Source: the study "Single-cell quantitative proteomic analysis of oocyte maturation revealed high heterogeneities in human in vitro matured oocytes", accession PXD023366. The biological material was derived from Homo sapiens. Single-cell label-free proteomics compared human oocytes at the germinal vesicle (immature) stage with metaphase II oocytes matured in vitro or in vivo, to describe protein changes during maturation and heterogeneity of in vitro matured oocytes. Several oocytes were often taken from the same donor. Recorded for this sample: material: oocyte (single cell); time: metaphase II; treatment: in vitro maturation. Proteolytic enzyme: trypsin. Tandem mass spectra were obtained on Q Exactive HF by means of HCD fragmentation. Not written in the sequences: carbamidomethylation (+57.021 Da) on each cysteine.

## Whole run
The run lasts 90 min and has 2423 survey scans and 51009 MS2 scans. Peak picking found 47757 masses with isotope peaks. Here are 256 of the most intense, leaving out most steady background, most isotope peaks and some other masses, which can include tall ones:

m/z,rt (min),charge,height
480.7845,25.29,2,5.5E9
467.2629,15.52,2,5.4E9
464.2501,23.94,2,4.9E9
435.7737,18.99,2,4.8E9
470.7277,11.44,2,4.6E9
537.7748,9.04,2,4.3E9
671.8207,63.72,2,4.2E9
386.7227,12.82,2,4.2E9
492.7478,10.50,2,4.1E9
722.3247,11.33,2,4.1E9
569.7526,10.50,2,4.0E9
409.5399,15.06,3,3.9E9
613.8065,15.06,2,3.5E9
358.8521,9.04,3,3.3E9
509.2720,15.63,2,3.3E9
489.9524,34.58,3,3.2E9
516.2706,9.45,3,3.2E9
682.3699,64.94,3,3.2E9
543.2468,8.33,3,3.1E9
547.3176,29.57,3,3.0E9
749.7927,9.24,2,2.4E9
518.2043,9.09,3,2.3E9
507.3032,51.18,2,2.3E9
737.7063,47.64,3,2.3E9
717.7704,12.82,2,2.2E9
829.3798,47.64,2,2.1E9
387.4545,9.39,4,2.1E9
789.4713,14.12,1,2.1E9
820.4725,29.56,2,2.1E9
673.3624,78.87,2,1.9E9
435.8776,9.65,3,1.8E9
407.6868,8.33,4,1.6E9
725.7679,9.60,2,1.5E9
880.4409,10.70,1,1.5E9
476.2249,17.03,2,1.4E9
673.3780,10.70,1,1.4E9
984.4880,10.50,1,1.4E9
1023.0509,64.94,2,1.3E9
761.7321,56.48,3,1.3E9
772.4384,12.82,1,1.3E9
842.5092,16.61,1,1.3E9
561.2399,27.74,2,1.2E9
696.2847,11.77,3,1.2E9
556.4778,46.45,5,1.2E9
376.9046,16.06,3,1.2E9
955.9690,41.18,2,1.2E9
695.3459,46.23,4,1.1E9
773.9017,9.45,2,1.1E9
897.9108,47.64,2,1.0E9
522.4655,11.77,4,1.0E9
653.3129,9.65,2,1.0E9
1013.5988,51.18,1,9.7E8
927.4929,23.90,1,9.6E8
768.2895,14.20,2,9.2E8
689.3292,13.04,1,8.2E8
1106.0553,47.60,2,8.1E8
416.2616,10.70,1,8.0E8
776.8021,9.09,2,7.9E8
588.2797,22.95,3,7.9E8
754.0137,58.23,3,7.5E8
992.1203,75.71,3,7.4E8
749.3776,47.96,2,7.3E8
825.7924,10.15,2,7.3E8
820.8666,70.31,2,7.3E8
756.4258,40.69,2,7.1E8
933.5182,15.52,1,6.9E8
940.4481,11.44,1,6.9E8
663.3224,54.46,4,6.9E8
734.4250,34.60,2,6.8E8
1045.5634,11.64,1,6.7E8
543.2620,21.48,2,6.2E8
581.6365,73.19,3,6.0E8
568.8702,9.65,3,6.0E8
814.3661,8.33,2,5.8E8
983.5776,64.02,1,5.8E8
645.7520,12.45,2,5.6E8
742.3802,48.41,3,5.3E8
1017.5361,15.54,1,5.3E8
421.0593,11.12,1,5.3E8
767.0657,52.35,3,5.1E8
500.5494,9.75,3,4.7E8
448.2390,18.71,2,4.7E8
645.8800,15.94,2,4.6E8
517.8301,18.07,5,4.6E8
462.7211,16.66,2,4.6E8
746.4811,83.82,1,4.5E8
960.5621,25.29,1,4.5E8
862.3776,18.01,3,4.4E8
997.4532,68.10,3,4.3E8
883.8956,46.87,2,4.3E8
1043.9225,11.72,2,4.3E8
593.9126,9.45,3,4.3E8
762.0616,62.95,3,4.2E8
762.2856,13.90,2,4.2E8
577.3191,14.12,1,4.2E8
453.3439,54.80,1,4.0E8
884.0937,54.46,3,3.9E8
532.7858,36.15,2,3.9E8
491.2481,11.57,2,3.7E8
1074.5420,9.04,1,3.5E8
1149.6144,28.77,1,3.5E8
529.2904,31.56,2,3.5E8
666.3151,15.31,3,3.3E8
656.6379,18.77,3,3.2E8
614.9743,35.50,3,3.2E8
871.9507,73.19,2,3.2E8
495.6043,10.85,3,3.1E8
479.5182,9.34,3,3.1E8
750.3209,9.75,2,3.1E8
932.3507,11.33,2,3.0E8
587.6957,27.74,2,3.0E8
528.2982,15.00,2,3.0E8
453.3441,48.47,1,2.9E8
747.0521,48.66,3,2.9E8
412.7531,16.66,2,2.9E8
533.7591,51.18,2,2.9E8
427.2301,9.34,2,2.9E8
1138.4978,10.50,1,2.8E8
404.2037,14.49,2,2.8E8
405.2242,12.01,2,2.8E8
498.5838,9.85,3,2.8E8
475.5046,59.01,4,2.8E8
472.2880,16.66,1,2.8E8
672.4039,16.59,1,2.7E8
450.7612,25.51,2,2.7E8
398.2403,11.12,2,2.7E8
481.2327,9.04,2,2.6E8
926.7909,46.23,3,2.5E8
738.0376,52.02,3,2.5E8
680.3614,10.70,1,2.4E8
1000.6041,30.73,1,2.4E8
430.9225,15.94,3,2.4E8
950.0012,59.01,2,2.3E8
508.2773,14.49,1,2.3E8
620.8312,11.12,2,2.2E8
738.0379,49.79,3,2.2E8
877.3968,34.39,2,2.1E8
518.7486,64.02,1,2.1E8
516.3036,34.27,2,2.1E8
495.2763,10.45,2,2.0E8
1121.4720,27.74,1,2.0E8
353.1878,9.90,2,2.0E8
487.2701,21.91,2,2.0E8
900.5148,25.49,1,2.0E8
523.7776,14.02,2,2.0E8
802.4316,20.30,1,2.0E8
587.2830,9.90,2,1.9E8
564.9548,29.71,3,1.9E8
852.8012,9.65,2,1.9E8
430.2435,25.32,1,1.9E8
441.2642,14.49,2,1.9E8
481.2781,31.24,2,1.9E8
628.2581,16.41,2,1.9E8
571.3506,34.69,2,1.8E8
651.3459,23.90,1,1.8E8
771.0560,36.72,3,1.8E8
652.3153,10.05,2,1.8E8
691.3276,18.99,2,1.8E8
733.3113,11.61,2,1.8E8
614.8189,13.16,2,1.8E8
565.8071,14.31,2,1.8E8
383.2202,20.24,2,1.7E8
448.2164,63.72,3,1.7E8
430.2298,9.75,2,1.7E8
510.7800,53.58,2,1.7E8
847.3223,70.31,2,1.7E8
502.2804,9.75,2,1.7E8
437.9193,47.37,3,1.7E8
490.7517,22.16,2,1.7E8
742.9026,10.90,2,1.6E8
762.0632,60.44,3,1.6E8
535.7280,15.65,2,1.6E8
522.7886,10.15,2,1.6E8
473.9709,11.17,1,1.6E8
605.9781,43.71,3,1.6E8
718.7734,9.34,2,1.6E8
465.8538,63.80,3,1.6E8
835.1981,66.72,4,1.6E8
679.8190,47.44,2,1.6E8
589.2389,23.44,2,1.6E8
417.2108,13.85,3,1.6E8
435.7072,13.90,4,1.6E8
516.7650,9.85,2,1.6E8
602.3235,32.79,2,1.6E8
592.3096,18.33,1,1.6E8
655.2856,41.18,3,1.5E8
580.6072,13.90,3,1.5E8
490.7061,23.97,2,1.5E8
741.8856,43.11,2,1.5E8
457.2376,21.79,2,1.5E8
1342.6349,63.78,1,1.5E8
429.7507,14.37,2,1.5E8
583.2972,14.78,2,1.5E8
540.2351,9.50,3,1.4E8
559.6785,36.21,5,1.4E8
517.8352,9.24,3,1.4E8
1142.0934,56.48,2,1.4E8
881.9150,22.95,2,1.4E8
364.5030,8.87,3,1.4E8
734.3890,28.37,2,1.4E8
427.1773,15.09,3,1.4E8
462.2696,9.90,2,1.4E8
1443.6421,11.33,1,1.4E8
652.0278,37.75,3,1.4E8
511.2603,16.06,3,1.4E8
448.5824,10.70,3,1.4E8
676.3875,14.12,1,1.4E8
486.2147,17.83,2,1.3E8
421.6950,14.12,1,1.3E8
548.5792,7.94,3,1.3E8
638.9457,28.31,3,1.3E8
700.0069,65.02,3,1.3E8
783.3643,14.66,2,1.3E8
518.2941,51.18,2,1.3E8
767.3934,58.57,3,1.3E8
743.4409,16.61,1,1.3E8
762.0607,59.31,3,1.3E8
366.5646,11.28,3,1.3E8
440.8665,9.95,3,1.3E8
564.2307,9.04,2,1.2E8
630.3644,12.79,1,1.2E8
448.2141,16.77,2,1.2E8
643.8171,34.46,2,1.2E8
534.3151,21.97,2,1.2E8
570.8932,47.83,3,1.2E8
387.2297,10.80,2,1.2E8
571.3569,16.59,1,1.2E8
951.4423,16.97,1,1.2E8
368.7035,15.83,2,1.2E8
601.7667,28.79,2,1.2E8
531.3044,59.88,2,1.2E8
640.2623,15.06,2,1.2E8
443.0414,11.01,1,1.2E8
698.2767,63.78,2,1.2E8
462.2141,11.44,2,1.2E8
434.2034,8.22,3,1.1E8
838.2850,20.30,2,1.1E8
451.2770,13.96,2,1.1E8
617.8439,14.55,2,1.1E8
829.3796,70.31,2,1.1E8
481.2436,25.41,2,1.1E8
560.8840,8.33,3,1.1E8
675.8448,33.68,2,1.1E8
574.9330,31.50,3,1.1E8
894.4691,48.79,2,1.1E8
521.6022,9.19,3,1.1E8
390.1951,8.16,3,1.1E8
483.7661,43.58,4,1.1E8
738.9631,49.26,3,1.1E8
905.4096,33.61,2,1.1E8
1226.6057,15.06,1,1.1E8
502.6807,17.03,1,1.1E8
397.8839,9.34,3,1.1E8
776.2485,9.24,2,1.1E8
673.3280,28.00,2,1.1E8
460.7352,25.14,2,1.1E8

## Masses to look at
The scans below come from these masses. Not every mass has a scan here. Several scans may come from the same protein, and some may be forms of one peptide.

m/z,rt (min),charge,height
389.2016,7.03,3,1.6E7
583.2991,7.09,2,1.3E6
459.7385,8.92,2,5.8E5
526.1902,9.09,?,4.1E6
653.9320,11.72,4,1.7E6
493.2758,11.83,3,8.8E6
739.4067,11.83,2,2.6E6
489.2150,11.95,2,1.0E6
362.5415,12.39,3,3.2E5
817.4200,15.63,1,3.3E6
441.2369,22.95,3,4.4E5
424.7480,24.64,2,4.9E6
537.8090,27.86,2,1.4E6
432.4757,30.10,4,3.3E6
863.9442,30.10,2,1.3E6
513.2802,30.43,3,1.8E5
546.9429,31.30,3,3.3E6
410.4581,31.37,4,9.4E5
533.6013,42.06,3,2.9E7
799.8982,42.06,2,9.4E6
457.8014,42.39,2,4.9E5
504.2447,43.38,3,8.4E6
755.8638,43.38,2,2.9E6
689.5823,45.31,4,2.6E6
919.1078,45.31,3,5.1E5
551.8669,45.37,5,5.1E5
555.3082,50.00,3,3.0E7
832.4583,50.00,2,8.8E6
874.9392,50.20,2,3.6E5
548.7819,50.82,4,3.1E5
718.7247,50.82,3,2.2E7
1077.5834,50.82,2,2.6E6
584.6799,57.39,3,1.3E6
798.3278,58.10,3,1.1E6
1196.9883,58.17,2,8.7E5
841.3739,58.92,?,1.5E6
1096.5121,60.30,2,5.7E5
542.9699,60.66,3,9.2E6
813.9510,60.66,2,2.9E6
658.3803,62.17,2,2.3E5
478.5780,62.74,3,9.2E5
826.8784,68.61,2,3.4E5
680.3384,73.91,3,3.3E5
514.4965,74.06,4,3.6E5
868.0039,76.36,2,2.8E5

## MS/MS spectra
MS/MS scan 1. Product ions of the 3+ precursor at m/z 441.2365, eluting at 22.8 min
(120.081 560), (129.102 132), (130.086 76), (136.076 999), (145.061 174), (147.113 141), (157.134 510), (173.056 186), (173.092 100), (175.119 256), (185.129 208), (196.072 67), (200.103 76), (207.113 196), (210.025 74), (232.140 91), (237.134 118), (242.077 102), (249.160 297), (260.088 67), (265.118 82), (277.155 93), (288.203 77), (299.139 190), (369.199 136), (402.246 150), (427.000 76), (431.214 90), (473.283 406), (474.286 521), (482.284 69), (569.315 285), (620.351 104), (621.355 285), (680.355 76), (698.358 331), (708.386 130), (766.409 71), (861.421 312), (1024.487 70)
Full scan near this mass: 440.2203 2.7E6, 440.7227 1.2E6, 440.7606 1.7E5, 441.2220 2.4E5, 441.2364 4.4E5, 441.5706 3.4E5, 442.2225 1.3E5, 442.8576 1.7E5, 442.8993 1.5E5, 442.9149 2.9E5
Matches: {"ALLYYESIHGR": "99%"}
Source protein: Protein FAM13A (FAM13A, O94988)
Marked peaks:
136.08 Imm-Y
157.13 a2
698.36 y6
861.42 y7
249.16 internal LY-CO
569.32 y5
175.12 y1
185.13 b2
369.20 y3
277.16 internal LY
232.14 y2
431.21 y7++
1024.49 y8
482.28 y4

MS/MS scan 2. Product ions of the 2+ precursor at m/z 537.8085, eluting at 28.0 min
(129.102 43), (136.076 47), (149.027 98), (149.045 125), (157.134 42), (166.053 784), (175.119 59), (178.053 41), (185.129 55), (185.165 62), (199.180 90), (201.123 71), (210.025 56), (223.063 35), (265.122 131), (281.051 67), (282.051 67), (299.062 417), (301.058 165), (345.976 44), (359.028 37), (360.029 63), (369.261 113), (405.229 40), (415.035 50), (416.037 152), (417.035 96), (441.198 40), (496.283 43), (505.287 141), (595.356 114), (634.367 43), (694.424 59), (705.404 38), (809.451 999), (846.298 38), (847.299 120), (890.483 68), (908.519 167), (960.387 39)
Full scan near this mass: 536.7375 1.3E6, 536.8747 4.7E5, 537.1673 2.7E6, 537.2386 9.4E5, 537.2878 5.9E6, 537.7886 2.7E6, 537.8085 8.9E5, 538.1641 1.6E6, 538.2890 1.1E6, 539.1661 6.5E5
Matches: {"LAANAFLAQR": "90%"}
Source protein: UDP-glucose 6-dehydrogenase (UGDH, O60701)
Marked peaks:
890.48 y8
175.12 y1
185.13 b2
634.37 y5
157.13 a2
705.40 y6

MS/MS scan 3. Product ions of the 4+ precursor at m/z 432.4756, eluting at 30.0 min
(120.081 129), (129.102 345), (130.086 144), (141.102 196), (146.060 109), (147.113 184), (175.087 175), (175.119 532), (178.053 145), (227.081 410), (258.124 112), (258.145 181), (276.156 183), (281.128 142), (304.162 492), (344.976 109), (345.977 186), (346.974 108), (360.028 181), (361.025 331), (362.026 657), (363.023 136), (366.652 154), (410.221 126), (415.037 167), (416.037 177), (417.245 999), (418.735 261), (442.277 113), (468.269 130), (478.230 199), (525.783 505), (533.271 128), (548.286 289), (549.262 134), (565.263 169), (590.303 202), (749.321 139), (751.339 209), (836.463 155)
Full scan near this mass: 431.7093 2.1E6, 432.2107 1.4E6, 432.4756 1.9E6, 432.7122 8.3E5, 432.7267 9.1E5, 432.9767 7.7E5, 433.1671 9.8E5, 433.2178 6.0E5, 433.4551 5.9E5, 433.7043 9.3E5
Matches: {"KERPPLDVDEMLER": "99%"}
Source protein: NACHT, LRR and PYD domains-containing protein 2 (NLRP2, Q9NX02)
Marked peaks:
417.25 y3
175.12 y1
525.78 b9++
304.16 y2
548.29 y4
418.74 b7++
590.30 b10++
258.15 b2
836.46 b7
468.27 b8++
410.22 b7-NH3++

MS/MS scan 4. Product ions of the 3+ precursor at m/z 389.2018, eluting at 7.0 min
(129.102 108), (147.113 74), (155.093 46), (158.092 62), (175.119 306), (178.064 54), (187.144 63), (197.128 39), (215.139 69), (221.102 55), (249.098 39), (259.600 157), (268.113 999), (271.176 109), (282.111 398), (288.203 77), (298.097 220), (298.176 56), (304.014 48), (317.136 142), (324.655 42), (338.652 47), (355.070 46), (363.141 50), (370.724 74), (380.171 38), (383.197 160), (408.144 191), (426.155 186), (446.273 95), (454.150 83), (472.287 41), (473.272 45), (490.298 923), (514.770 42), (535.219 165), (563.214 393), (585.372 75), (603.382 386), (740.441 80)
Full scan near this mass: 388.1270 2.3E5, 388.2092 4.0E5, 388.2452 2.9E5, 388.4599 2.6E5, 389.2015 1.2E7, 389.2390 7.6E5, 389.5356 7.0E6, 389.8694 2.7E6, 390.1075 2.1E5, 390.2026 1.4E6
Matches: {"HCQHLTTLR": "99%"}
Source protein: NACHT, LRR and PYD domains-containing protein 9 (NLRP9, Q7RTR0)
Marked peaks:
490.30 y4
282.11 b4++
563.21 b4
603.38 y5
175.12 y1
298.10 b2
408.14 b3-H2O
426.16 b3
535.22 a4
383.20 parent-H2O+++
271.18 y2-NH3
740.44 y6
288.20 y2
585.37 y5-H2O
370.72 y6++
215.14 internal LT
187.14 internal LT-CO
158.09 y1-NH3
338.65 b5++
473.27 y4-NH3
514.77 y8++
472.29 y4-H2O
197.13 internal LT-H2O
380.17 b6-H2O++

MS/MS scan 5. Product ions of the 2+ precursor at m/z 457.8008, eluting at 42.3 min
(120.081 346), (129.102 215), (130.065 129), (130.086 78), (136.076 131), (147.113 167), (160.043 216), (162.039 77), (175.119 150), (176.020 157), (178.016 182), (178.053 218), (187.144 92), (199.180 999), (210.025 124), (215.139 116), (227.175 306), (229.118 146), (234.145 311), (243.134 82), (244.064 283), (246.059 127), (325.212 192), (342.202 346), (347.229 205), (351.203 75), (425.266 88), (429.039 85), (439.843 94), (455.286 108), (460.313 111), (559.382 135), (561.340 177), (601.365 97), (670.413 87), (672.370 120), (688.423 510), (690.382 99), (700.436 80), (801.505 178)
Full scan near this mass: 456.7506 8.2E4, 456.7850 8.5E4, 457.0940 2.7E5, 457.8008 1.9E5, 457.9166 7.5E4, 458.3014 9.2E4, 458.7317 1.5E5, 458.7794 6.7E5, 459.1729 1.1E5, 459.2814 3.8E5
Matches: {"LLEVLISK": "99%"}
Source protein: Protein FAM13A (FAM13A, O94988) (or a close relative)
Marked peaks:
199.18 a2
688.42 y6
342.20 internal LEV
234.15 y2
227.18 b2
129.10 y1-H2O
347.23 y3
801.51 y7
147.11 y1
229.12 internal EV
559.38 y5
215.14 internal LE-CO
460.31 y4
455.29 b4
670.41 y6-H2O
243.13 internal LE
130.09 y1-NH3

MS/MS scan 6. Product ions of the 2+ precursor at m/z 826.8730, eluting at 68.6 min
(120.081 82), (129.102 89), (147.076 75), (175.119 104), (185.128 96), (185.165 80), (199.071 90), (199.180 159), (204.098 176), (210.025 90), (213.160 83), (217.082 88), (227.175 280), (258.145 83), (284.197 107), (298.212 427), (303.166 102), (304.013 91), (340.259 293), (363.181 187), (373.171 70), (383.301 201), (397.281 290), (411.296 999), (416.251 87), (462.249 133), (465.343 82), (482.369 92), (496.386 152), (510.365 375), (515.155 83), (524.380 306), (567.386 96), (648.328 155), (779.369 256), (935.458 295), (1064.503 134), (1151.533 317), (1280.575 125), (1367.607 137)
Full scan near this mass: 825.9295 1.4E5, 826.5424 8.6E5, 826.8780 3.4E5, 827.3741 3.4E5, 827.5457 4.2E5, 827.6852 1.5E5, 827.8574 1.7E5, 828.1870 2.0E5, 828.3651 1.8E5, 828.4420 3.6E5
Matches: {"N[+0.9840]GLSESEGVMWVGMR": "95%"}
Source protein: NACHT, LRR and PYD domains-containing protein 9 (NLRP9, Q7RTR0)
Marked peaks:
1151.53 y10
935.46 y8
779.37 y6
363.18 y3
648.33 y5
1367.61 y12
1064.50 y9
462.25 y4
1280.58 y11
175.12 y1
258.15 a3
373.17 b4

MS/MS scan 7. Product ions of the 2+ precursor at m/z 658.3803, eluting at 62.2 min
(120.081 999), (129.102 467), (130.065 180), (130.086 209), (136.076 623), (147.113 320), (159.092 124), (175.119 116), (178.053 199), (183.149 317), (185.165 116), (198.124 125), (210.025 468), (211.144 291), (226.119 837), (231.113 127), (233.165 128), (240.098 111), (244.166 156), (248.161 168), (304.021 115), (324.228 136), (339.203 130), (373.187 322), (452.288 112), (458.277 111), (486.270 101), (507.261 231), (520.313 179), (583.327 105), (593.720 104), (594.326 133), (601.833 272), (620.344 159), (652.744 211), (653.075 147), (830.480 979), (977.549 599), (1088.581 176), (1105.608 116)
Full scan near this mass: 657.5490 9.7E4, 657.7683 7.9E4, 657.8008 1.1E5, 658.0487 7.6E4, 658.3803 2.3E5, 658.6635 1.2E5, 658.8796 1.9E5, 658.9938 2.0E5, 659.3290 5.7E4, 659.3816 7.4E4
Matches: {"LPQFPLIQMTK": "99%"}
Source protein: NACHT, LRR and PYD domains-containing protein 11 (NLRP11, P59045)
Marked peaks:
120.08 Imm-F
830.48 y7
226.12 internal PQ
977.55 y8
129.10 y1-H2O
373.19 internal PQF
147.11 y1
183.15 a2
211.14 b2
601.83 y10++
507.26 y4
130.09 y1-NH3
1088.58 y9-NH3
248.16 y2
620.34 y5
324.23 internal PLI
339.20 b3
198.12 internal PQ-CO
1105.61 y9
452.29 internal PLIQ
458.28 a4
583.33 b5
486.27 b4

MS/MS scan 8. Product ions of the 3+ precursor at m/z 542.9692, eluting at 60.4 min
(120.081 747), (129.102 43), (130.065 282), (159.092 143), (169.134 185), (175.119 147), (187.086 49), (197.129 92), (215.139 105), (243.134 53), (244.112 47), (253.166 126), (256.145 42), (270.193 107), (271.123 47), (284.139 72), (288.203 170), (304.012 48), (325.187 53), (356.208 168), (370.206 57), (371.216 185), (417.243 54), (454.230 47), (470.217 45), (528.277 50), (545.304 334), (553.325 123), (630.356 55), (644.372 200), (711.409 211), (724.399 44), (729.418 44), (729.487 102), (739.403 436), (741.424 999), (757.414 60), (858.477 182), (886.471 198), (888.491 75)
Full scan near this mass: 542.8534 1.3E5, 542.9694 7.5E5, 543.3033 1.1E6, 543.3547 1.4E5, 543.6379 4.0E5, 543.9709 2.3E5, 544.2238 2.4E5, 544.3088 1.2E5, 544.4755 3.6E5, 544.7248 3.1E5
Matches: {"IRPWWFPVQELR": "99%"}
Source protein: Oocyte-expressed protein homolog (OOEP, A6NGQ2)
Marked peaks:
741.42 y6
120.08 Imm-F
739.40 b5
545.30 y4
711.41 a5
644.37 y5
886.47 b6
169.13 internal PV-CO
371.22 y6++
858.48 a6
288.20 y2
175.12 y1
159.09 Imm-W
253.17 b2-NH3
553.33 b4
270.19 b2
215.14 internal EL-CO
197.13 internal PV
888.49 y7
284.14 internal PW
757.41 y11++
370.21 b5++
417.24 y3
243.13 internal EL
325.19 internal PVQ
528.28 y4-NH3
454.23 internal PVQE
470.22 internal PWW
724.40 y6-NH3
256.15 internal PW-CO

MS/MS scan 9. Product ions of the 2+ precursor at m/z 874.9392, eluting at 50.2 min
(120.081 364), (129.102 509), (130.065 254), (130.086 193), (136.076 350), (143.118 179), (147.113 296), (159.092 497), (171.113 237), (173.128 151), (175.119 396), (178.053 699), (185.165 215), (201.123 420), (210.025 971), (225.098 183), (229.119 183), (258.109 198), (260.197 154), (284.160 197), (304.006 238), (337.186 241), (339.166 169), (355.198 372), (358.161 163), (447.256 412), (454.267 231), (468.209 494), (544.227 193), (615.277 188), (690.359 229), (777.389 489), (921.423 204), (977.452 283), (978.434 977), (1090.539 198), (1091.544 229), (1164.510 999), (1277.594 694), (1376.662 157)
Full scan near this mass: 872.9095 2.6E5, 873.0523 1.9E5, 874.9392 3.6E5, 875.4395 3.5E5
Matches: {"AVTTVLWGCELSQER": "99%"}
Source protein: Nucleoplasmin-2 (NPM2, Q86SE8)
Marked peaks:
1164.51 y9
978.43 y8
1277.59 y10
159.09 Imm-W
175.12 y1
355.20 b4-H2O
171.11 b2
454.27 b5-H2O
143.12 a2
1376.66 y11

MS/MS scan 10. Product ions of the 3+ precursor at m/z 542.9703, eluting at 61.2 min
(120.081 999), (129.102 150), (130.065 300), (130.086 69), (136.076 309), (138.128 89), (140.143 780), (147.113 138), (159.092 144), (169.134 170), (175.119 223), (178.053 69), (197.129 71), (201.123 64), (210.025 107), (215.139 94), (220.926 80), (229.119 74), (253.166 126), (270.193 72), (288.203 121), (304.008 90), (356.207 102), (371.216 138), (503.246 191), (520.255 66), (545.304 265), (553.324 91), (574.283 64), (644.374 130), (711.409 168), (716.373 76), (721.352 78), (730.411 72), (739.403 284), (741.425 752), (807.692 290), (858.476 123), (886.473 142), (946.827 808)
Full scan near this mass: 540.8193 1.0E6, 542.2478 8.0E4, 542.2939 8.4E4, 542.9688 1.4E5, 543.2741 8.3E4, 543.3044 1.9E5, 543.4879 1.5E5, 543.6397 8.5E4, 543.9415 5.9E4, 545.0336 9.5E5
Same precursor as scan 8. Recurring here: that scan's b5, b6, y1, y2, y4, y5, y6 and y6++.
Matches: {"IRPWWFPVQELR": "99%"}
Source protein: Oocyte-expressed protein homolog (OOEP, A6NGQ2)
Marked peaks:
120.08 Imm-F
741.43 y6
739.40 b5
545.30 y4
175.12 y1
169.13 internal PV-CO
711.41 a5
159.09 Imm-W
886.47 b6
371.22 y6++
644.37 y5
253.17 b2-NH3
858.48 a6
288.20 y2
553.32 b4
270.19 b2
197.13 internal PV

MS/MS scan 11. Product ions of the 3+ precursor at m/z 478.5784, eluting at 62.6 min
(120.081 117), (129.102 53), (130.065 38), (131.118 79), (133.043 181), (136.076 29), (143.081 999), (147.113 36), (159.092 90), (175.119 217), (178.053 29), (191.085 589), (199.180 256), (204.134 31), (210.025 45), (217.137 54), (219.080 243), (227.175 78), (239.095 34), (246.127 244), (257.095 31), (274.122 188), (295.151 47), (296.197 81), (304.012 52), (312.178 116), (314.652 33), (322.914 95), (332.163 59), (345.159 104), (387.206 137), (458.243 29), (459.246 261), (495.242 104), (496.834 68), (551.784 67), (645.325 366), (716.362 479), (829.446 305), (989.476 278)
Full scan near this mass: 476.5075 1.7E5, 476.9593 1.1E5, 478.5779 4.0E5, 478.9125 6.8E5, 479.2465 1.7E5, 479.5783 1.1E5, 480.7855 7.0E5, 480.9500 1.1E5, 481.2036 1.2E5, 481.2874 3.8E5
Matches: {"SMLLCLAWFHR": "99%"}
Source protein: Oocyte-expressed protein homolog (OOEP, A6NGQ2)
Marked peaks:
191.09 a2
716.36 y5
645.33 y4
829.45 y6
989.48 y7
459.25 y3
199.18 internal LL-CO
246.13 internal LC-CO
219.08 b2
175.12 y1
274.12 internal LC
133.04 Imm-C(cam)
387.21 internal LLC
120.08 Imm-F
312.18 y2
495.24 y7++
345.16 internal CLA
159.09 Imm-W
227.18 internal LL
551.78 y8++
332.16 b3
295.15 y2-NH3
314.65 y4-NH3++
458.24 internal LCLA

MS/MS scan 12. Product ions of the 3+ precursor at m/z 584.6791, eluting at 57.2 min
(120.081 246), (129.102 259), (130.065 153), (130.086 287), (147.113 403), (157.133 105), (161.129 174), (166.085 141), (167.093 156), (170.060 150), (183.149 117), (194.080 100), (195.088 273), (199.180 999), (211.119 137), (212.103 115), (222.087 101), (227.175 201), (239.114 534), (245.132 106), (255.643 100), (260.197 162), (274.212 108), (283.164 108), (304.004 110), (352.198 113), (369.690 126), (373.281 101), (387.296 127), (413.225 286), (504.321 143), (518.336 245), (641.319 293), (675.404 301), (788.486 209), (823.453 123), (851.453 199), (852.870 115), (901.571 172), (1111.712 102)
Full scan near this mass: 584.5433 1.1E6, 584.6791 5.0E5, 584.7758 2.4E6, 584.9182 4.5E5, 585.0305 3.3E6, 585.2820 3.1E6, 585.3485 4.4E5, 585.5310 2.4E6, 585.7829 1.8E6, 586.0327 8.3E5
Matches: {"QRQPMPIILSSLLQK": "95%"}
Source protein: NACHT, LRR and PYD domains-containing protein 9 (NLRP9, Q7RTR0)
Marked peaks:
147.11 y1
675.40 y6
641.32 b5
130.09 y1-NH3
413.23 b3
129.10 y1-H2O
788.49 y7
851.45 b7
901.57 y8
369.69 b6++
1111.71 y10
255.64 b4++

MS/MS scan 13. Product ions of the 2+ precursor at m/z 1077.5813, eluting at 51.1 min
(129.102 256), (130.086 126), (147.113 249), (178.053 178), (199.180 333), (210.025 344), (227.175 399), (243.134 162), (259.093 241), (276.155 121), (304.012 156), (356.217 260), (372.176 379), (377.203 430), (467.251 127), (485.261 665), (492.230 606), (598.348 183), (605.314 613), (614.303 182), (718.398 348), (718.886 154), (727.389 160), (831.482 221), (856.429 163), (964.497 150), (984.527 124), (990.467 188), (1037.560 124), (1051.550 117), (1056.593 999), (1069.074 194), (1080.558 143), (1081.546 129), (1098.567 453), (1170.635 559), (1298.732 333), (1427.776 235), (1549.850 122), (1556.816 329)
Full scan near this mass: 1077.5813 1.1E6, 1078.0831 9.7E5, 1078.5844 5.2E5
Matches: {"LLEEIEEKNPQLIIDTEK": "99%"}
Source protein: NACHT, LRR and PYD domains-containing protein 2 (NLRP2, Q9NX02)
Marked peaks:
1056.59 y9
485.26 b4
605.31 y5
492.23 y4
1170.64 y10
1098.57 b9
377.20 y3
227.18 b2
372.18 internal LEE
718.40 y6
1298.73 y11
199.18 a2
1556.82 y13
356.22 b3
129.10 y1-H2O
147.11 y1
259.09 internal EE
1427.78 y12
831.48 y7
1069.07 parent-NH3++
598.35 b5
856.43 b7
243.13 internal LE
727.39 b6
718.89 b12++
964.50 y16++
1080.56 b9-H2O
1081.55 b9-NH3
467.25 b4-H2O
130.09 y1-NH3
984.53 b8
1549.85 b13
276.16 y2

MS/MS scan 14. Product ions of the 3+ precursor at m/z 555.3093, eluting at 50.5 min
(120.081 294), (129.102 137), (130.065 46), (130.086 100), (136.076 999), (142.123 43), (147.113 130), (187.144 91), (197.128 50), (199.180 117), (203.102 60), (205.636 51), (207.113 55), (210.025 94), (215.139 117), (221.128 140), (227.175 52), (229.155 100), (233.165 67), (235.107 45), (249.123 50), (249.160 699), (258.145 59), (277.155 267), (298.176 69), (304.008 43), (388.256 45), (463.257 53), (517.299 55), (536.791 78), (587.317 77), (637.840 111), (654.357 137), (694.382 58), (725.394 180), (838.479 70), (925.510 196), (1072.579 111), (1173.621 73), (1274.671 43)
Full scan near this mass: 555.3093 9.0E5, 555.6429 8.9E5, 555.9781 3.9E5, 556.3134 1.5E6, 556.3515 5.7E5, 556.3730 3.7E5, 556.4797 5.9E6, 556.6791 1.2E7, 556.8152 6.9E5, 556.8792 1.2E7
Matches: {"YLITTFSLAHELQK": "99%"}
Source protein: NACHT, LRR and PYD domains-containing protein 2 (NLRP2, Q9NX02)
Marked peaks:
136.08 Imm-Y
249.16 a2
120.08 Imm-F
277.16 b2
925.51 y8
725.39 y6
221.13 internal TF-CO
654.36 y5
129.10 y1-H2O
147.11 y1
199.18 internal LI-CO
215.14 internal IT
637.84 y11++
1072.58 y9
130.09 y1-NH3
187.14 internal IT-CO
536.79 y9++
587.32 y10++
1173.62 y10
838.48 y7
203.10 internal TT
258.15 y2-NH3
694.38 y12++
517.30 y4
207.11 internal FS-CO
463.26 y8++
227.18 internal LI
249.12 internal TF
197.13 internal IT-H2O
388.26 y3
235.11 internal FS
1274.67 y11

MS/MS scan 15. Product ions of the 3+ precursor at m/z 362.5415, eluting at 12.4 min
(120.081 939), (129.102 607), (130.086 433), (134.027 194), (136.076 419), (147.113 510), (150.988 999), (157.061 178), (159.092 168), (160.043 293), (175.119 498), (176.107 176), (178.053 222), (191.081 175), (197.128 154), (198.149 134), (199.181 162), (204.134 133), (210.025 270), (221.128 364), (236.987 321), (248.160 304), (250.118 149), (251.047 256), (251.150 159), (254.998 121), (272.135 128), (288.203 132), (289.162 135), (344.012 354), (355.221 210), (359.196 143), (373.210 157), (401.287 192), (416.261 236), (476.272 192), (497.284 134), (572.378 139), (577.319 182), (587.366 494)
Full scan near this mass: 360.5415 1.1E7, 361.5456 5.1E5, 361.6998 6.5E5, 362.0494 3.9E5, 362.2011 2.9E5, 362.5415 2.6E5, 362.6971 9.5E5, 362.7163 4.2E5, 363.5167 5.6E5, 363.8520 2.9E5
Matches: {"VNYHLVNVK": "90%"}
Source protein: Methylenetetrahydrofolate reductase (NADPH) (MTHFR, P42898)
Marked peaks:
129.10 y1-H2O
147.11 y1
130.09 y1-NH3
136.08 Imm-Y
355.22 y6++
572.38 y5

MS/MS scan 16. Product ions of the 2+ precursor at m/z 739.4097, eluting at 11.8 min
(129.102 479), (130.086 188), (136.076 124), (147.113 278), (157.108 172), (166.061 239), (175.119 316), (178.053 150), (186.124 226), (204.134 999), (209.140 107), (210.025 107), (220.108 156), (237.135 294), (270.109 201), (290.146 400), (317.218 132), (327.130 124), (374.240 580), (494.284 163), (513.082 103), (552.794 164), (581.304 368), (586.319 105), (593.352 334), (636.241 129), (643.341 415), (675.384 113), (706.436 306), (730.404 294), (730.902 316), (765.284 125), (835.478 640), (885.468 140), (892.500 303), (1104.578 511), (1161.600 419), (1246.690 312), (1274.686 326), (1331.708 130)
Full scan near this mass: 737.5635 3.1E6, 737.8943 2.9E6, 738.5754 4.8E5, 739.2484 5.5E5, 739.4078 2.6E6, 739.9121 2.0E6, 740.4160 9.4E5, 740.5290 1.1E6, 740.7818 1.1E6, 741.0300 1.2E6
Matches: {"RHTVVLEGPDGIGK": "99%"}
Source protein: NACHT, LRR and PYD domains-containing protein 9 (NLRP9, Q7RTR0)
Marked peaks:
204.13 y2
835.48 b7
374.24 y4
1104.58 b10
129.10 y1-H2O
1161.60 b11
643.34 y7
581.30 b11++
593.35 b5
1274.69 b12
730.90 parent-NH3++
1246.69 a12
706.44 b6
892.50 b8
730.40 parent-H2O++
147.11 y1
186.12 y2-H2O
270.11 internal GPD
130.09 y1-NH3
552.79 b10++
494.28 b4
885.47 y9
317.22 y3
1331.71 b13
327.13 internal GPDG
586.32 y6

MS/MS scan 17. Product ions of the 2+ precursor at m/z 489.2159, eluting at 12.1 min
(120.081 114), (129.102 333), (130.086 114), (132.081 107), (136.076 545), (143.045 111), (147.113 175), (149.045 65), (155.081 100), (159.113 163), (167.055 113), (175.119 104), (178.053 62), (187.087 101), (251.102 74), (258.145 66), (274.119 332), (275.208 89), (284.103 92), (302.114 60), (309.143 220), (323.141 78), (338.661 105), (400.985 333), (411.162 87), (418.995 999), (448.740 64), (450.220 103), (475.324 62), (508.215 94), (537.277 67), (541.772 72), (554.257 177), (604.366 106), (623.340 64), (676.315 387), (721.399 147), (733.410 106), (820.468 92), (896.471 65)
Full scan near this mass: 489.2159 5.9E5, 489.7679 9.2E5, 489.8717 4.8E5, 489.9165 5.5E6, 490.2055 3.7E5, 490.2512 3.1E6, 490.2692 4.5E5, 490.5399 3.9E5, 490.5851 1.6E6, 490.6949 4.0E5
Matches: {"DWPESSEK": "90%"}
Source protein: NACHT, LRR and PYD domains-containing protein 9 (NLRP9, Q7RTR0)
Marked peaks:
676.32 y6
129.10 y1-H2O
274.12 a2
147.11 y1
130.09 y1-NH3
338.66 y6++
450.22 y4
284.10 b2-H2O
258.15 y2-H2O
302.11 b2
Likely interfering peptide: QASVADYEETVKK (3+), giving y2 275.21, y4 475.32, y5 604.37, y6 733.41, y7 896.47

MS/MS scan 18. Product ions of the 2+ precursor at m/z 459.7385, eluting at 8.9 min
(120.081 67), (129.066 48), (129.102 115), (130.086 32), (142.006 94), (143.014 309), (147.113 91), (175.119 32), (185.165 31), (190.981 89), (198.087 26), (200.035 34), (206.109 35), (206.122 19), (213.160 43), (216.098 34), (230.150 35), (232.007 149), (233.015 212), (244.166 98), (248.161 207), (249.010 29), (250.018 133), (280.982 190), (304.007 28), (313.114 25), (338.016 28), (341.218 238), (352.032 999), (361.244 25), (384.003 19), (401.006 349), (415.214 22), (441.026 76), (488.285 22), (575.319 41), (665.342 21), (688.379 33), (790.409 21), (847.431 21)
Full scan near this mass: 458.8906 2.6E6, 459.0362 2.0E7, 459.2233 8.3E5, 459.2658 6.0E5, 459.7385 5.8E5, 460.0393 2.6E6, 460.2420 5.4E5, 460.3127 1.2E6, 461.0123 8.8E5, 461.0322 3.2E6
Matches: {"AGSQSFPPK": "99%"}
Source protein: NACHT, LRR and PYD domains-containing protein 9 (NLRP9, Q7RTR0)
Marked peaks:
341.22 y3
129.10 y1-H2O
244.17 y2
147.11 y1
120.08 Imm-F
129.07 b2
575.32 y5
216.10 b3
130.09 y1-NH3
198.09 b3-H2O
488.29 y4
415.21 y8-H2O++
790.41 y7
847.43 y8

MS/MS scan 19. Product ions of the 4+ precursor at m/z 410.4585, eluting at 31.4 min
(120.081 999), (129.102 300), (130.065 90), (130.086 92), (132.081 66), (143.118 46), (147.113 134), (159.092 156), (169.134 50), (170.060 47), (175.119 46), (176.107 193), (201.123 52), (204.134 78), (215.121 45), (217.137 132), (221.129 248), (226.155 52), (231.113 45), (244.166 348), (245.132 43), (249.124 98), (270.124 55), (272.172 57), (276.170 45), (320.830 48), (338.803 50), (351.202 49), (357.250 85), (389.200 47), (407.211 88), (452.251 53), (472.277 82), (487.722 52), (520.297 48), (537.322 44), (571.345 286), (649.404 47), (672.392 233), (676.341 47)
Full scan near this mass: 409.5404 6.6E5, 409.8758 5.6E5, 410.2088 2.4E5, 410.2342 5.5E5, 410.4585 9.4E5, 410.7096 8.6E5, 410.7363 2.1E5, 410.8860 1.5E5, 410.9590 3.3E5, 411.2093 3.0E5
Matches: {"KFMLQWESHTFGK": "99%"}
Source protein: NACHT, LRR and PYD domains-containing protein 11 (NLRP11, P59045)
Marked peaks:
120.08 Imm-F
129.10 y1-H2O
221.13 internal TF-CO
176.11 y3++
159.09 Imm-W
147.11 y1
217.14 internal ML-CO
249.12 internal TF
130.09 y1-NH3
407.21 b3
204.13 y2
452.25 y4
487.72 y8-NH3++
351.20 y3
520.30 b4
676.34 y6
389.20 b3-H2O
276.17 b2
231.11 internal TF-H2O
245.13 internal ML

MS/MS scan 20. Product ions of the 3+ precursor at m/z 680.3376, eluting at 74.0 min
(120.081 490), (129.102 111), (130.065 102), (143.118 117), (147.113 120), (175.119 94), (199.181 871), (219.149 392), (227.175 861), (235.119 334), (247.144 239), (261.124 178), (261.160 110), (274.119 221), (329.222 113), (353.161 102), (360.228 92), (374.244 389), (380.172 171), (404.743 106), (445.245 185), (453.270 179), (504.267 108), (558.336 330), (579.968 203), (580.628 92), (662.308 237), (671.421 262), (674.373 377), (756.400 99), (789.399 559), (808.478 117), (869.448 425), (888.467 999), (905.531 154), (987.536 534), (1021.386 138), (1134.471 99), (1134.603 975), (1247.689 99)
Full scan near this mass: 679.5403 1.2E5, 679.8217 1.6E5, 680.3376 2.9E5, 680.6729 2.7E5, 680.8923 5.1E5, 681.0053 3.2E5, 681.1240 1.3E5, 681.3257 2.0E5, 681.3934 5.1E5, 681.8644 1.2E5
Matches: {"DWPELQDDIPHILAQAR with a sodium ion in place of a proton (+21.982 Da); the site is not settled": "90%"}
Source protein: NACHT, LRR and PYD domains-containing protein 2 (NLRP2, Q9NX02)
Marked peaks:
869.45 y15++
558.34 y5
671.42 y6
274.12 a2
579.97 y15+++
453.27 y8++
905.53 y8
1021.39 b8
808.48 y7
404.74 y7++
1134.47 b9
756.40 y13++
175.12 y1

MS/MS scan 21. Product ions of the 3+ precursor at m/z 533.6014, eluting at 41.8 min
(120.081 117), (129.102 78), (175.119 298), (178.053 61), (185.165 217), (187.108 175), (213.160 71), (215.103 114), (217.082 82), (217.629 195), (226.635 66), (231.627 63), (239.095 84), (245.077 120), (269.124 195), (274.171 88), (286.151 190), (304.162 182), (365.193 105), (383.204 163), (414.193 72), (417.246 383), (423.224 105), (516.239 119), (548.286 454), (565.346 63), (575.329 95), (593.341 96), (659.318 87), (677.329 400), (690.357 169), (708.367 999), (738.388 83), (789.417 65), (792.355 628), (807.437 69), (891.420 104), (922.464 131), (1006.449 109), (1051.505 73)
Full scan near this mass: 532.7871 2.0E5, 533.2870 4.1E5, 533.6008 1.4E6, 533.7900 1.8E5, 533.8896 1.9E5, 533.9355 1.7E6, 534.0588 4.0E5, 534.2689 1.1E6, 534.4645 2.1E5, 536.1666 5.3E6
Against scan 3, this peptide measures about 128.09 Da lighter. The peaks in common include that scan's y1, y2, y3 and y4. Moved by the same mass: scan 3's b7 to 708.37 (b6 here).
Matches: {"ERPPLDVDEMLER": "99%"}
Source protein: NACHT, LRR and PYD domains-containing protein 2 (NLRP2, Q9NX02)
Marked peaks:
708.37 b6
792.36 y6
548.29 y4
677.33 y5
417.25 y3
175.12 y1
269.12 b2-NH3
286.15 b2
304.16 y2
187.11 internal DV-CO
690.36 b6-H2O
383.20 b3
922.46 b8
245.08 internal DE
215.10 internal DV
1006.45 y8
365.19 b3-H2O
423.22 internal PPLD
891.42 y7
593.34 b5
575.33 b5-H2O
659.32 y5-H2O
217.08 internal DE-CO
1051.51 b9
807.44 b7
231.63 b4-H2O++
565.35 a5

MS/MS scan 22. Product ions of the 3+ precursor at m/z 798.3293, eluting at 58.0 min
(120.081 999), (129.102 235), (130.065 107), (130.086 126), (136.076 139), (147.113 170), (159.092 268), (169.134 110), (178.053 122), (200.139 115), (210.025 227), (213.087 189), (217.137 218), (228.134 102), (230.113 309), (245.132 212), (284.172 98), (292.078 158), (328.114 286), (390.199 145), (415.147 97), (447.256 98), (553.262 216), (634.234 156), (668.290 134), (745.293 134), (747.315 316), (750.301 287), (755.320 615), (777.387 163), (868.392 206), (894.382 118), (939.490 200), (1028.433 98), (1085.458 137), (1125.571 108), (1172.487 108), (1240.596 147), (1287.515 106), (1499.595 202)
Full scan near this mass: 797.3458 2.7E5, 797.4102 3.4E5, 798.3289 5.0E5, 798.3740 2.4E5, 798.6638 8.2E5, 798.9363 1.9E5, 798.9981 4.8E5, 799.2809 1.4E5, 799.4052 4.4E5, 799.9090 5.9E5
Matches: {"MCVENIFPDDSGCISDYNEK": "99%"}
Source protein: NACHT, LRR and PYD domains-containing protein 9 (NLRP9, Q7RTR0)
Marked peaks:
120.08 Imm-F
755.32 y6
747.32 b6
750.30 y13++
328.11 internal PDD
129.10 y1-H2O
553.26 y4
1499.60 y13
213.09 internal PD
147.11 y1
292.08 b2
634.23 b5
390.20 y3
136.08 Imm-Y
1085.46 y9
668.29 y5
130.09 y1-NH3
894.38 b7
200.14 internal NI-CO
1172.49 y10
1287.52 y11
228.13 internal NI
1028.43 y8
415.15 internal PDDS

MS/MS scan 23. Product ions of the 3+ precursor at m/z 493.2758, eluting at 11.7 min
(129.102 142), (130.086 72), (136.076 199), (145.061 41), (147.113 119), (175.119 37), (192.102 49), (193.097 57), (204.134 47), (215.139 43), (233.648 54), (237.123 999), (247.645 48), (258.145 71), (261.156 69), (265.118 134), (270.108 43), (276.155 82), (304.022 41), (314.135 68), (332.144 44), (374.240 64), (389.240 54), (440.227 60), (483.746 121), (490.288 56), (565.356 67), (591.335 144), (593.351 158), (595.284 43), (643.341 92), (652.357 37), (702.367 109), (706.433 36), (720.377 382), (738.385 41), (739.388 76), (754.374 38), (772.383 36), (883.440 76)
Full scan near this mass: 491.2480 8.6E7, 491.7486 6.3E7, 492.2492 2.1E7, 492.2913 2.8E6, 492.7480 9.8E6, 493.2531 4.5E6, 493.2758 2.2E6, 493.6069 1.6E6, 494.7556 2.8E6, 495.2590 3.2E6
The same neutral mass as scan 16, at another charge and at about the same time. Recurring here: that scan's b5, b6, y1, y2, y4 and y7.
Matches: {"RHTVVLEGPDGIGK": "99%"}
Source protein: NACHT, LRR and PYD domains-containing protein 9 (NLRP9, Q7RTR0)
Marked peaks:
593.35 b5
129.10 y1-H2O
147.11 y1
643.34 y7
276.16 b2-H2O
130.09 y1-NH3
565.36 a5
374.24 y4
247.65 b4++
204.13 y2
270.11 internal GPD
754.37 y8-H2O
652.36 y13-H2O++
772.38 y8
706.43 b6
Likely interfering peptide: TYETTLEK (2+), giving b2 265.12, y3 389.24, y4 490.29, y5 591.34, y6 720.38, y7 883.44

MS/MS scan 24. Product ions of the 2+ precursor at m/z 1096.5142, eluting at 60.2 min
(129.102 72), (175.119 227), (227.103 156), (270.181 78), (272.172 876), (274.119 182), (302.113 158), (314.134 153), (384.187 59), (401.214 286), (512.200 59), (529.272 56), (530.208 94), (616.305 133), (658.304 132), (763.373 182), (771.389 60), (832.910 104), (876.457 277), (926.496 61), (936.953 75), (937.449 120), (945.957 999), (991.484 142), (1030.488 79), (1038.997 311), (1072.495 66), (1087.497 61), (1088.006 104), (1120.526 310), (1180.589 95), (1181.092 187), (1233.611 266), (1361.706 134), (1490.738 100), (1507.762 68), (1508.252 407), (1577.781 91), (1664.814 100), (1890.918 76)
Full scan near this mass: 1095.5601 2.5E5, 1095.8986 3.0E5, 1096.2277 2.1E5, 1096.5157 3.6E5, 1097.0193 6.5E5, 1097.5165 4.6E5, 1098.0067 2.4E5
Compared with scan 17, this peptide measures about 1214.60 Da heavier. The peaks in common include that scan's b2. Moved by the same mass, divided by the ion's charge: scan 17's y1 to 1361.71 (y11 here), y4 to 1664.81 (y14 here), y6 to 1890.92 (y16 here), y6++ to 945.96 (y16++ here).
Matches: {"DWPESSEKIEDIFSQPER": "99%"}
Source protein: NACHT, LRR and PYD domains-containing protein 9 (NLRP9, Q7RTR0)
Marked peaks:
945.96 y16++
1039.00 y17++
1120.53 y9
401.21 y3
876.46 y7
1233.61 y10
175.12 y1
274.12 a2
763.37 y6
302.11 b2
227.10 internal PE
314.13 internal PES
991.48 y8
1361.71 y11
616.31 y5
658.30 internal PESSEK
937.45 y16-NH3++
832.91 y14++
1088.01 parent-NH3++
1490.74 y12
1664.81 y14
530.21 internal PESSE
1577.78 y13
1030.49 y17-NH3++
1890.92 y16
936.95 y16-H2O++
1072.50 b9
1087.50 parent-H2O++
384.19 y3-NH3
529.27 y4

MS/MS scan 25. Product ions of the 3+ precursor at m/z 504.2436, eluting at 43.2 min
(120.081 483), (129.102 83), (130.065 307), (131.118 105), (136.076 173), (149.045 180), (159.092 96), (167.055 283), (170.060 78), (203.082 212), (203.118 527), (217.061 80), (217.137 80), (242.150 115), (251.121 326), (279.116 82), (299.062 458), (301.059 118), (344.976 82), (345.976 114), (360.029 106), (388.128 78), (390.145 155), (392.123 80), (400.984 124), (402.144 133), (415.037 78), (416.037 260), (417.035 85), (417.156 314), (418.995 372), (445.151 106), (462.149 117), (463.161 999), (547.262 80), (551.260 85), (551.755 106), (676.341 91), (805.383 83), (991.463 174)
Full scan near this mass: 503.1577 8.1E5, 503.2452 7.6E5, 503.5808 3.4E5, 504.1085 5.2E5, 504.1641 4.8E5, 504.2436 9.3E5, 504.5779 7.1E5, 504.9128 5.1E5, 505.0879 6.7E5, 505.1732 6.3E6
Matches: {"FMLQWESHTFGK": "90%"}
Source protein: NACHT, LRR and PYD domains-containing protein 11 (NLRP11, P59045)
Marked peaks:
120.08 Imm-F
251.12 a2
991.46 y8
551.76 y9-NH3++
159.09 Imm-W
676.34 y6
551.26 y9-H2O++
129.10 y1-H2O
805.38 y7
279.12 b2

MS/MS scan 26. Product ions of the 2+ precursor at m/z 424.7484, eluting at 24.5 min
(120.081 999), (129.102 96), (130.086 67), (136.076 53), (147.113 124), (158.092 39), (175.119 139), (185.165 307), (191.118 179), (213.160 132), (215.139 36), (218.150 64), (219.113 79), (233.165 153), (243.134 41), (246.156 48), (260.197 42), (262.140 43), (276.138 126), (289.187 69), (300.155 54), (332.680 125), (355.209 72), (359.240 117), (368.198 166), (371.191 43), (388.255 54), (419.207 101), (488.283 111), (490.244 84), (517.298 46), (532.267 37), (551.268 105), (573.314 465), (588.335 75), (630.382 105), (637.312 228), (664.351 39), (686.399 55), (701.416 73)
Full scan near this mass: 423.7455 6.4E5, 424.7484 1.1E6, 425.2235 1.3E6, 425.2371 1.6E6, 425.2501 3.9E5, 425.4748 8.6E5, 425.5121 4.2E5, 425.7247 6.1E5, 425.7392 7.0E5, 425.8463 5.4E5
Matches: {"LFLVNN[+0.9840]K": "40%"}
Source protein: Protein phosphatase 1 regulatory subunit 7 (PPP1R7, Q15435), if the peptide is right
Marked peaks:
120.08 Imm-F
368.20 y6++
233.17 a2
147.11 y1
129.10 y1-H2O
588.34 y5
130.09 y1-NH3
262.14 y2

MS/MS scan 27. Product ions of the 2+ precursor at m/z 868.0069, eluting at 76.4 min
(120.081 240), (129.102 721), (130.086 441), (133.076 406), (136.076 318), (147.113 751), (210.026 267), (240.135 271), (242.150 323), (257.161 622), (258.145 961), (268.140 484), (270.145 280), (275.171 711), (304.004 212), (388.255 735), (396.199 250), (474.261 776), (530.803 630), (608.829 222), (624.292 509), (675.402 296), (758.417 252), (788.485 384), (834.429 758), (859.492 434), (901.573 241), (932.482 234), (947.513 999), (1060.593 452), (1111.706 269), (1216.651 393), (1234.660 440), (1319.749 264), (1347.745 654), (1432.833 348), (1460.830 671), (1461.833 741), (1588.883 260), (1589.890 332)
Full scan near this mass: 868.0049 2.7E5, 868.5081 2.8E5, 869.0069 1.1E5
Compared with scan 12, the neutral mass is about 17.02 Da lighter. Recurring here: that scan's y1, y6, y7, y8 and y10. Moved by the same mass: that scan's b3 to 396.20, b5 to 624.29, b7 to 834.43.
Matches: {"[-17.0265]-QRQPMPIILSSLLQK": "90%"}
Source protein: NACHT, LRR and PYD domains-containing protein 9 (NLRP9, Q7RTR0)
Marked peaks:
947.51 b8
258.15 y2-NH3
474.26 b8++
834.43 b7
147.11 y1
1461.83 b13 iso1
388.26 y3
129.10 y1-H2O
275.17 y2
1460.83 b13
1347.75 b12
530.80 b9++
257.16 y2-H2O
624.29 b5
268.14 b2
1060.59 b9
130.09 y1-NH3
1234.66 b11
859.49 parent-NH3++
1216.65 b11-H2O
788.49 y7
1432.83 a13
1589.89 b14 iso1
242.15 internal LQ
675.40 y6
1111.71 y10
1319.75 a12
1588.88 b14
396.20 b3
901.57 y8
608.83 b11-H2O++

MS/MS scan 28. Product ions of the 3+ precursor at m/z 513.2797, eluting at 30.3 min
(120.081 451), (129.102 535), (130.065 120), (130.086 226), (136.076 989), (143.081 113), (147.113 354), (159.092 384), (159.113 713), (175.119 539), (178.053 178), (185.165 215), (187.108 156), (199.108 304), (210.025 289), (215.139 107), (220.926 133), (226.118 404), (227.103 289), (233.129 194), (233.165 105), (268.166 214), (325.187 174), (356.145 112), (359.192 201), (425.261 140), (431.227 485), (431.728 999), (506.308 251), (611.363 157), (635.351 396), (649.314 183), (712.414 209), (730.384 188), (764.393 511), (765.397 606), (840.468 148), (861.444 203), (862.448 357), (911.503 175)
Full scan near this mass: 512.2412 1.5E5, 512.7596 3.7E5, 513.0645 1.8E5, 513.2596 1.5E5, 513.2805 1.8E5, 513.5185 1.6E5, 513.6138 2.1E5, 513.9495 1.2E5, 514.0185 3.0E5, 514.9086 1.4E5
Matches: {"AAQGLWAQTSVLHR": "90%"}
Source protein: NACHT, LRR and PYD domains-containing protein 2 (NLRP2, Q9NX02)
Marked peaks:
175.12 y1
159.09 Imm-W
712.41 y6
911.50 y8
611.36 y5
840.47 y7
425.26 y3
143.08 b2

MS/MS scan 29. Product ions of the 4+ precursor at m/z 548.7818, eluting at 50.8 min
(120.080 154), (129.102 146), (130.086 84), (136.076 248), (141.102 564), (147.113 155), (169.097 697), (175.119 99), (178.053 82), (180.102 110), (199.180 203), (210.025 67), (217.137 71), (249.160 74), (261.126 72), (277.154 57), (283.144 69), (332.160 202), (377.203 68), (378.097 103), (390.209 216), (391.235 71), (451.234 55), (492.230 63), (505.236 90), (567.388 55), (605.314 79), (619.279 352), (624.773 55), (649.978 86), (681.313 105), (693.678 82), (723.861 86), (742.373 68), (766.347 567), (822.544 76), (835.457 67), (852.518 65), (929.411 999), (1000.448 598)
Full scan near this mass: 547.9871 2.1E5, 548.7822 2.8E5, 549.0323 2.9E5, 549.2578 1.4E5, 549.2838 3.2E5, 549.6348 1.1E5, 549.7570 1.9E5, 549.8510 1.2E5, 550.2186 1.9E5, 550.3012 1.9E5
Matches: {"LLEEIEEKNPQLIIDTEK and a calcium ion in place of two protons (+37.947 Da), position not fixed by the fragments": "40%"}
Source protein: NACHT, LRR and PYD domains-containing protein 2 (NLRP2, Q9NX02), if the peptide is right
Marked peaks:
199.18 a2
147.11 y1
129.10 y1-H2O
180.10 y3-H2O++
681.31 b11++
130.09 y1-NH3
693.68 y17+++
605.31 y5
377.20 y3
492.23 y4

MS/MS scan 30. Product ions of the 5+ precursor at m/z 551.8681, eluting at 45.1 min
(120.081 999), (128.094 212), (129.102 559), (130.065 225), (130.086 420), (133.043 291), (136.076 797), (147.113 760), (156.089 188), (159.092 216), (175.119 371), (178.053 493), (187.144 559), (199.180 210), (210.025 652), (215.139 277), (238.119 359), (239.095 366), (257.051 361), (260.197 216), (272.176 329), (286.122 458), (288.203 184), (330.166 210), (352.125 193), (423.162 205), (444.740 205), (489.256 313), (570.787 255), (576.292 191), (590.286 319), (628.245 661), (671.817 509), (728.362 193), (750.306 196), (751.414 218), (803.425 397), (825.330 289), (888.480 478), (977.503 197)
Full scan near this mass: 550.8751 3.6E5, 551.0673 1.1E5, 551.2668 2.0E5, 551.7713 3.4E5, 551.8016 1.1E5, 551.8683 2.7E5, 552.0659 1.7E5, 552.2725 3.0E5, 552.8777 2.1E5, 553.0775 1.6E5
Matches: {"LTHHMPLFYCLYENREEEFVK": "90%"}
Source protein: NACHT, LRR and PYD domains-containing protein 11 (NLRP11, P59045)
Marked peaks:
120.08 Imm-F
136.08 Imm-Y
147.11 y1
129.10 y1-H2O
187.14 a2
671.82 y10++
130.09 y1-NH3
590.29 y9++
489.26 b4
133.04 Imm-C(cam)
215.14 b2
570.79 b9++
977.50 b8
728.36 y11++

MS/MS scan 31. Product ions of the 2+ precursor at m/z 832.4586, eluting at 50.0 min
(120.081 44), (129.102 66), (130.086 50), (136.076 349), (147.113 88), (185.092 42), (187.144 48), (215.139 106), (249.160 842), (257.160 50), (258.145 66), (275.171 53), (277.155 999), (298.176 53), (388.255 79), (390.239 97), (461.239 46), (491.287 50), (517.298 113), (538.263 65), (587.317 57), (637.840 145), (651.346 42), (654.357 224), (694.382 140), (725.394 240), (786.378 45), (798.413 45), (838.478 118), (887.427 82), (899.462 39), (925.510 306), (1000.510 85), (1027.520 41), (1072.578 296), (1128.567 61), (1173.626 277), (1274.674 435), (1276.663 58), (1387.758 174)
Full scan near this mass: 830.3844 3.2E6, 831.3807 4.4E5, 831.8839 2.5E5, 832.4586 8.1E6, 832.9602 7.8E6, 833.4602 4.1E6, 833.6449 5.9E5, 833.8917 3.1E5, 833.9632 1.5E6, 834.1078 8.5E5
Same neutral mass as scan 14, at another charge. Shared peaks include scan 14's y7, y8, y9, y10, y10++, y11, y11++ and y12++.
Matches: {"YLITTFSLAHELQK": "99%"}
Source protein: NACHT, LRR and PYD domains-containing protein 2 (NLRP2, Q9NX02)
Marked peaks:
277.16 b2
249.16 a2
1274.67 y11
136.08 Imm-Y
925.51 y8
1072.58 y9
1173.63 y10
725.39 y6
654.36 y5
1387.76 y12
637.84 y11++
694.38 y12++
838.48 y7
517.30 y4
215.14 internal IT
390.24 b3
147.11 y1
388.26 y3
129.10 y1-H2O
258.15 y2-NH3
1276.66 b11
587.32 y10++
275.17 y2
257.16 y2-H2O
130.09 y1-NH3
491.29 b4
187.14 internal IT-CO
120.08 Imm-F

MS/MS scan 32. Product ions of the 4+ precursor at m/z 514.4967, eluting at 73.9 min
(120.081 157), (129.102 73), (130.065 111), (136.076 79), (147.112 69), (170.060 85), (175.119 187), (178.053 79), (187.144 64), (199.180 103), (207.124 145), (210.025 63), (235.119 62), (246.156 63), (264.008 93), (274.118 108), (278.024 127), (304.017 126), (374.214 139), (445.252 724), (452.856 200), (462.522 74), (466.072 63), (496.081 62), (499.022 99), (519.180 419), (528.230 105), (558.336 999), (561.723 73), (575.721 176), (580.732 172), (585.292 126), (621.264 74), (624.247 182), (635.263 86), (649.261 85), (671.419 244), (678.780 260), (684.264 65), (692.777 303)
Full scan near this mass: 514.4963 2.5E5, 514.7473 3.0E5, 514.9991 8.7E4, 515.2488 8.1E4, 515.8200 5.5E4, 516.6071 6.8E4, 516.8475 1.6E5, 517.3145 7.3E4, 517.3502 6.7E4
Matches: {"DWPELQDDIPHILAQAR with a calcium ion in place of two protons (+37.947 Da); the site is not settled": "40%"}
Source protein: NACHT, LRR and PYD domains-containing protein 2 (NLRP2, Q9NX02), if the peptide is right
Marked peaks:
558.34 y5
445.25 y4
692.78 b11++
671.42 y6
175.12 y1
207.12 internal PH-CO
374.21 y3
684.26 b11-NH3++
246.16 y2
235.12 internal PH

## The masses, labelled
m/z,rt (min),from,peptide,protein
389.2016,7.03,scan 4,HCQHLTTLR,NLRP9
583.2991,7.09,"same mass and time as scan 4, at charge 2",HCQHLTTLR,NLRP9
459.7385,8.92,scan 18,AGSQSFPPK,NLRP9
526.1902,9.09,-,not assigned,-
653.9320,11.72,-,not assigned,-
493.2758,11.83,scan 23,RHTVVLEGPDGIGK,NLRP9
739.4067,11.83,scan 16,RHTVVLEGPDGIGK,NLRP9
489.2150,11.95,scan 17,DWPESSEK,NLRP9
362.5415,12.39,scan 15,VNYHLVNVK,MTHFR
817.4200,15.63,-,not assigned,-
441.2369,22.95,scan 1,ALLYYESIHGR,FAM13A
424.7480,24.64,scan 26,LFLVNN[+0.9840]K (only a guess),"PPP1R7, if the peptide is right"
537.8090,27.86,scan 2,LAANAFLAQR,UGDH
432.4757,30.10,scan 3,KERPPLDVDEMLER,NLRP2
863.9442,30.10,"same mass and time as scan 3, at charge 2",KERPPLDVDEMLER,NLRP2
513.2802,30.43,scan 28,AAQGLWAQTSVLHR,NLRP2
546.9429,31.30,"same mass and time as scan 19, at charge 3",KFMLQWESHTFGK,NLRP11
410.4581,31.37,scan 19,KFMLQWESHTFGK,NLRP11
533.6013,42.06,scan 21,ERPPLDVDEMLER,NLRP2
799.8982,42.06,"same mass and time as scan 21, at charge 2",ERPPLDVDEMLER,NLRP2
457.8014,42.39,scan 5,LLEVLISK,FAM13A (or a close relative)
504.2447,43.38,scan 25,FMLQWESHTFGK,NLRP11
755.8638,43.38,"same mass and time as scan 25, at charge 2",FMLQWESHTFGK,NLRP11
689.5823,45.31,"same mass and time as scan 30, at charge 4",LTHHMPLFYCLYENREEEFVK,NLRP11
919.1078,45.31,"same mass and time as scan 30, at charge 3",LTHHMPLFYCLYENREEEFVK,NLRP11
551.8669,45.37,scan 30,LTHHMPLFYCLYENREEEFVK,NLRP11
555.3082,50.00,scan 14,YLITTFSLAHELQK,NLRP2
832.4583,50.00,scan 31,YLITTFSLAHELQK,NLRP2
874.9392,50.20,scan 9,AVTTVLWGCELSQER,NPM2
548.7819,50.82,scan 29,LLEEIEEKNPQLIIDTEK + a calcium ion in place of two protons (+37.947 Da) (site open) (only a guess),"NLRP2, if the peptide is right"
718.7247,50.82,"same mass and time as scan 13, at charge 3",LLEEIEEKNPQLIIDTEK,NLRP2
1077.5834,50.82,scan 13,LLEEIEEKNPQLIIDTEK,NLRP2
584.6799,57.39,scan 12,QRQPMPIILSSLLQK,NLRP9
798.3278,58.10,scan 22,MCVENIFPDDSGCISDYNEK,NLRP9
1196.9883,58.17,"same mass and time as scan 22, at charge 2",MCVENIFPDDSGCISDYNEK,NLRP9
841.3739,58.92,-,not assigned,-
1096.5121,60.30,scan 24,DWPESSEKIEDIFSQPER,NLRP9
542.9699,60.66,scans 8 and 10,IRPWWFPVQELR,OOEP
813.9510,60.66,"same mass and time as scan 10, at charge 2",IRPWWFPVQELR,OOEP
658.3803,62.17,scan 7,LPQFPLIQMTK,NLRP11
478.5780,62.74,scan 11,SMLLCLAWFHR,OOEP
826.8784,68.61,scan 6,N[+0.9840]GLSESEGVMWVGMR,NLRP9
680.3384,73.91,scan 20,DWPELQDDIPHILAQAR with a sodium ion in place of a proton (+21.982 Da) (unlocalised),NLRP2
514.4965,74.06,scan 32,DWPELQDDIPHILAQAR with a calcium ion in place of two protons (+37.947 Da) (unlocalised) (only a guess),"NLRP2, if the peptide is right"
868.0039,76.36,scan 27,[-17.0265]-QRQPMPIILSSLLQK,NLRP9

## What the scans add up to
- Scans 1 and 5: 2 peptides of Protein FAM13A (FAM13A, O94988). These scans cover residues 811-821 and 1008-1015 of its 1023 residues. 1 of the peptides could also come from a close relative.
- Scans 3, 13, 14, 20, 21, 28 and 31: 6 peptides of NACHT, LRR and PYD domains-containing protein 2 (NLRP2, Q9NX02). These scans cover residues 28-41, 113-126, 265-281, 454-467 and 1030-1047 of its 1062 residues. Scans 29 and 32 may belong here too.
- Scans 4, 6, 12, 16, 17, 18, 22, 23, 24 and 27: 8 peptides of NACHT, LRR and PYD domains-containing protein 9 (NLRP9, Q7RTR0). These scans cover residues 145-158, 205-222, 249-263, 378-386, 418-432 and 587-615 of its 991 residues.
- Scans 7, 19, 25 and 30: 4 peptides of NACHT, LRR and PYD domains-containing protein 11 (NLRP11, P59045). These scans cover residues 39-49, 103-115 and 539-559 of its 1033 residues.
- Scans 8, 10 and 11: 2 peptides of Oocyte-expressed protein homolog (OOEP, A6NGQ2). These scans cover residues 36-47 and 108-118 of its 149 residues.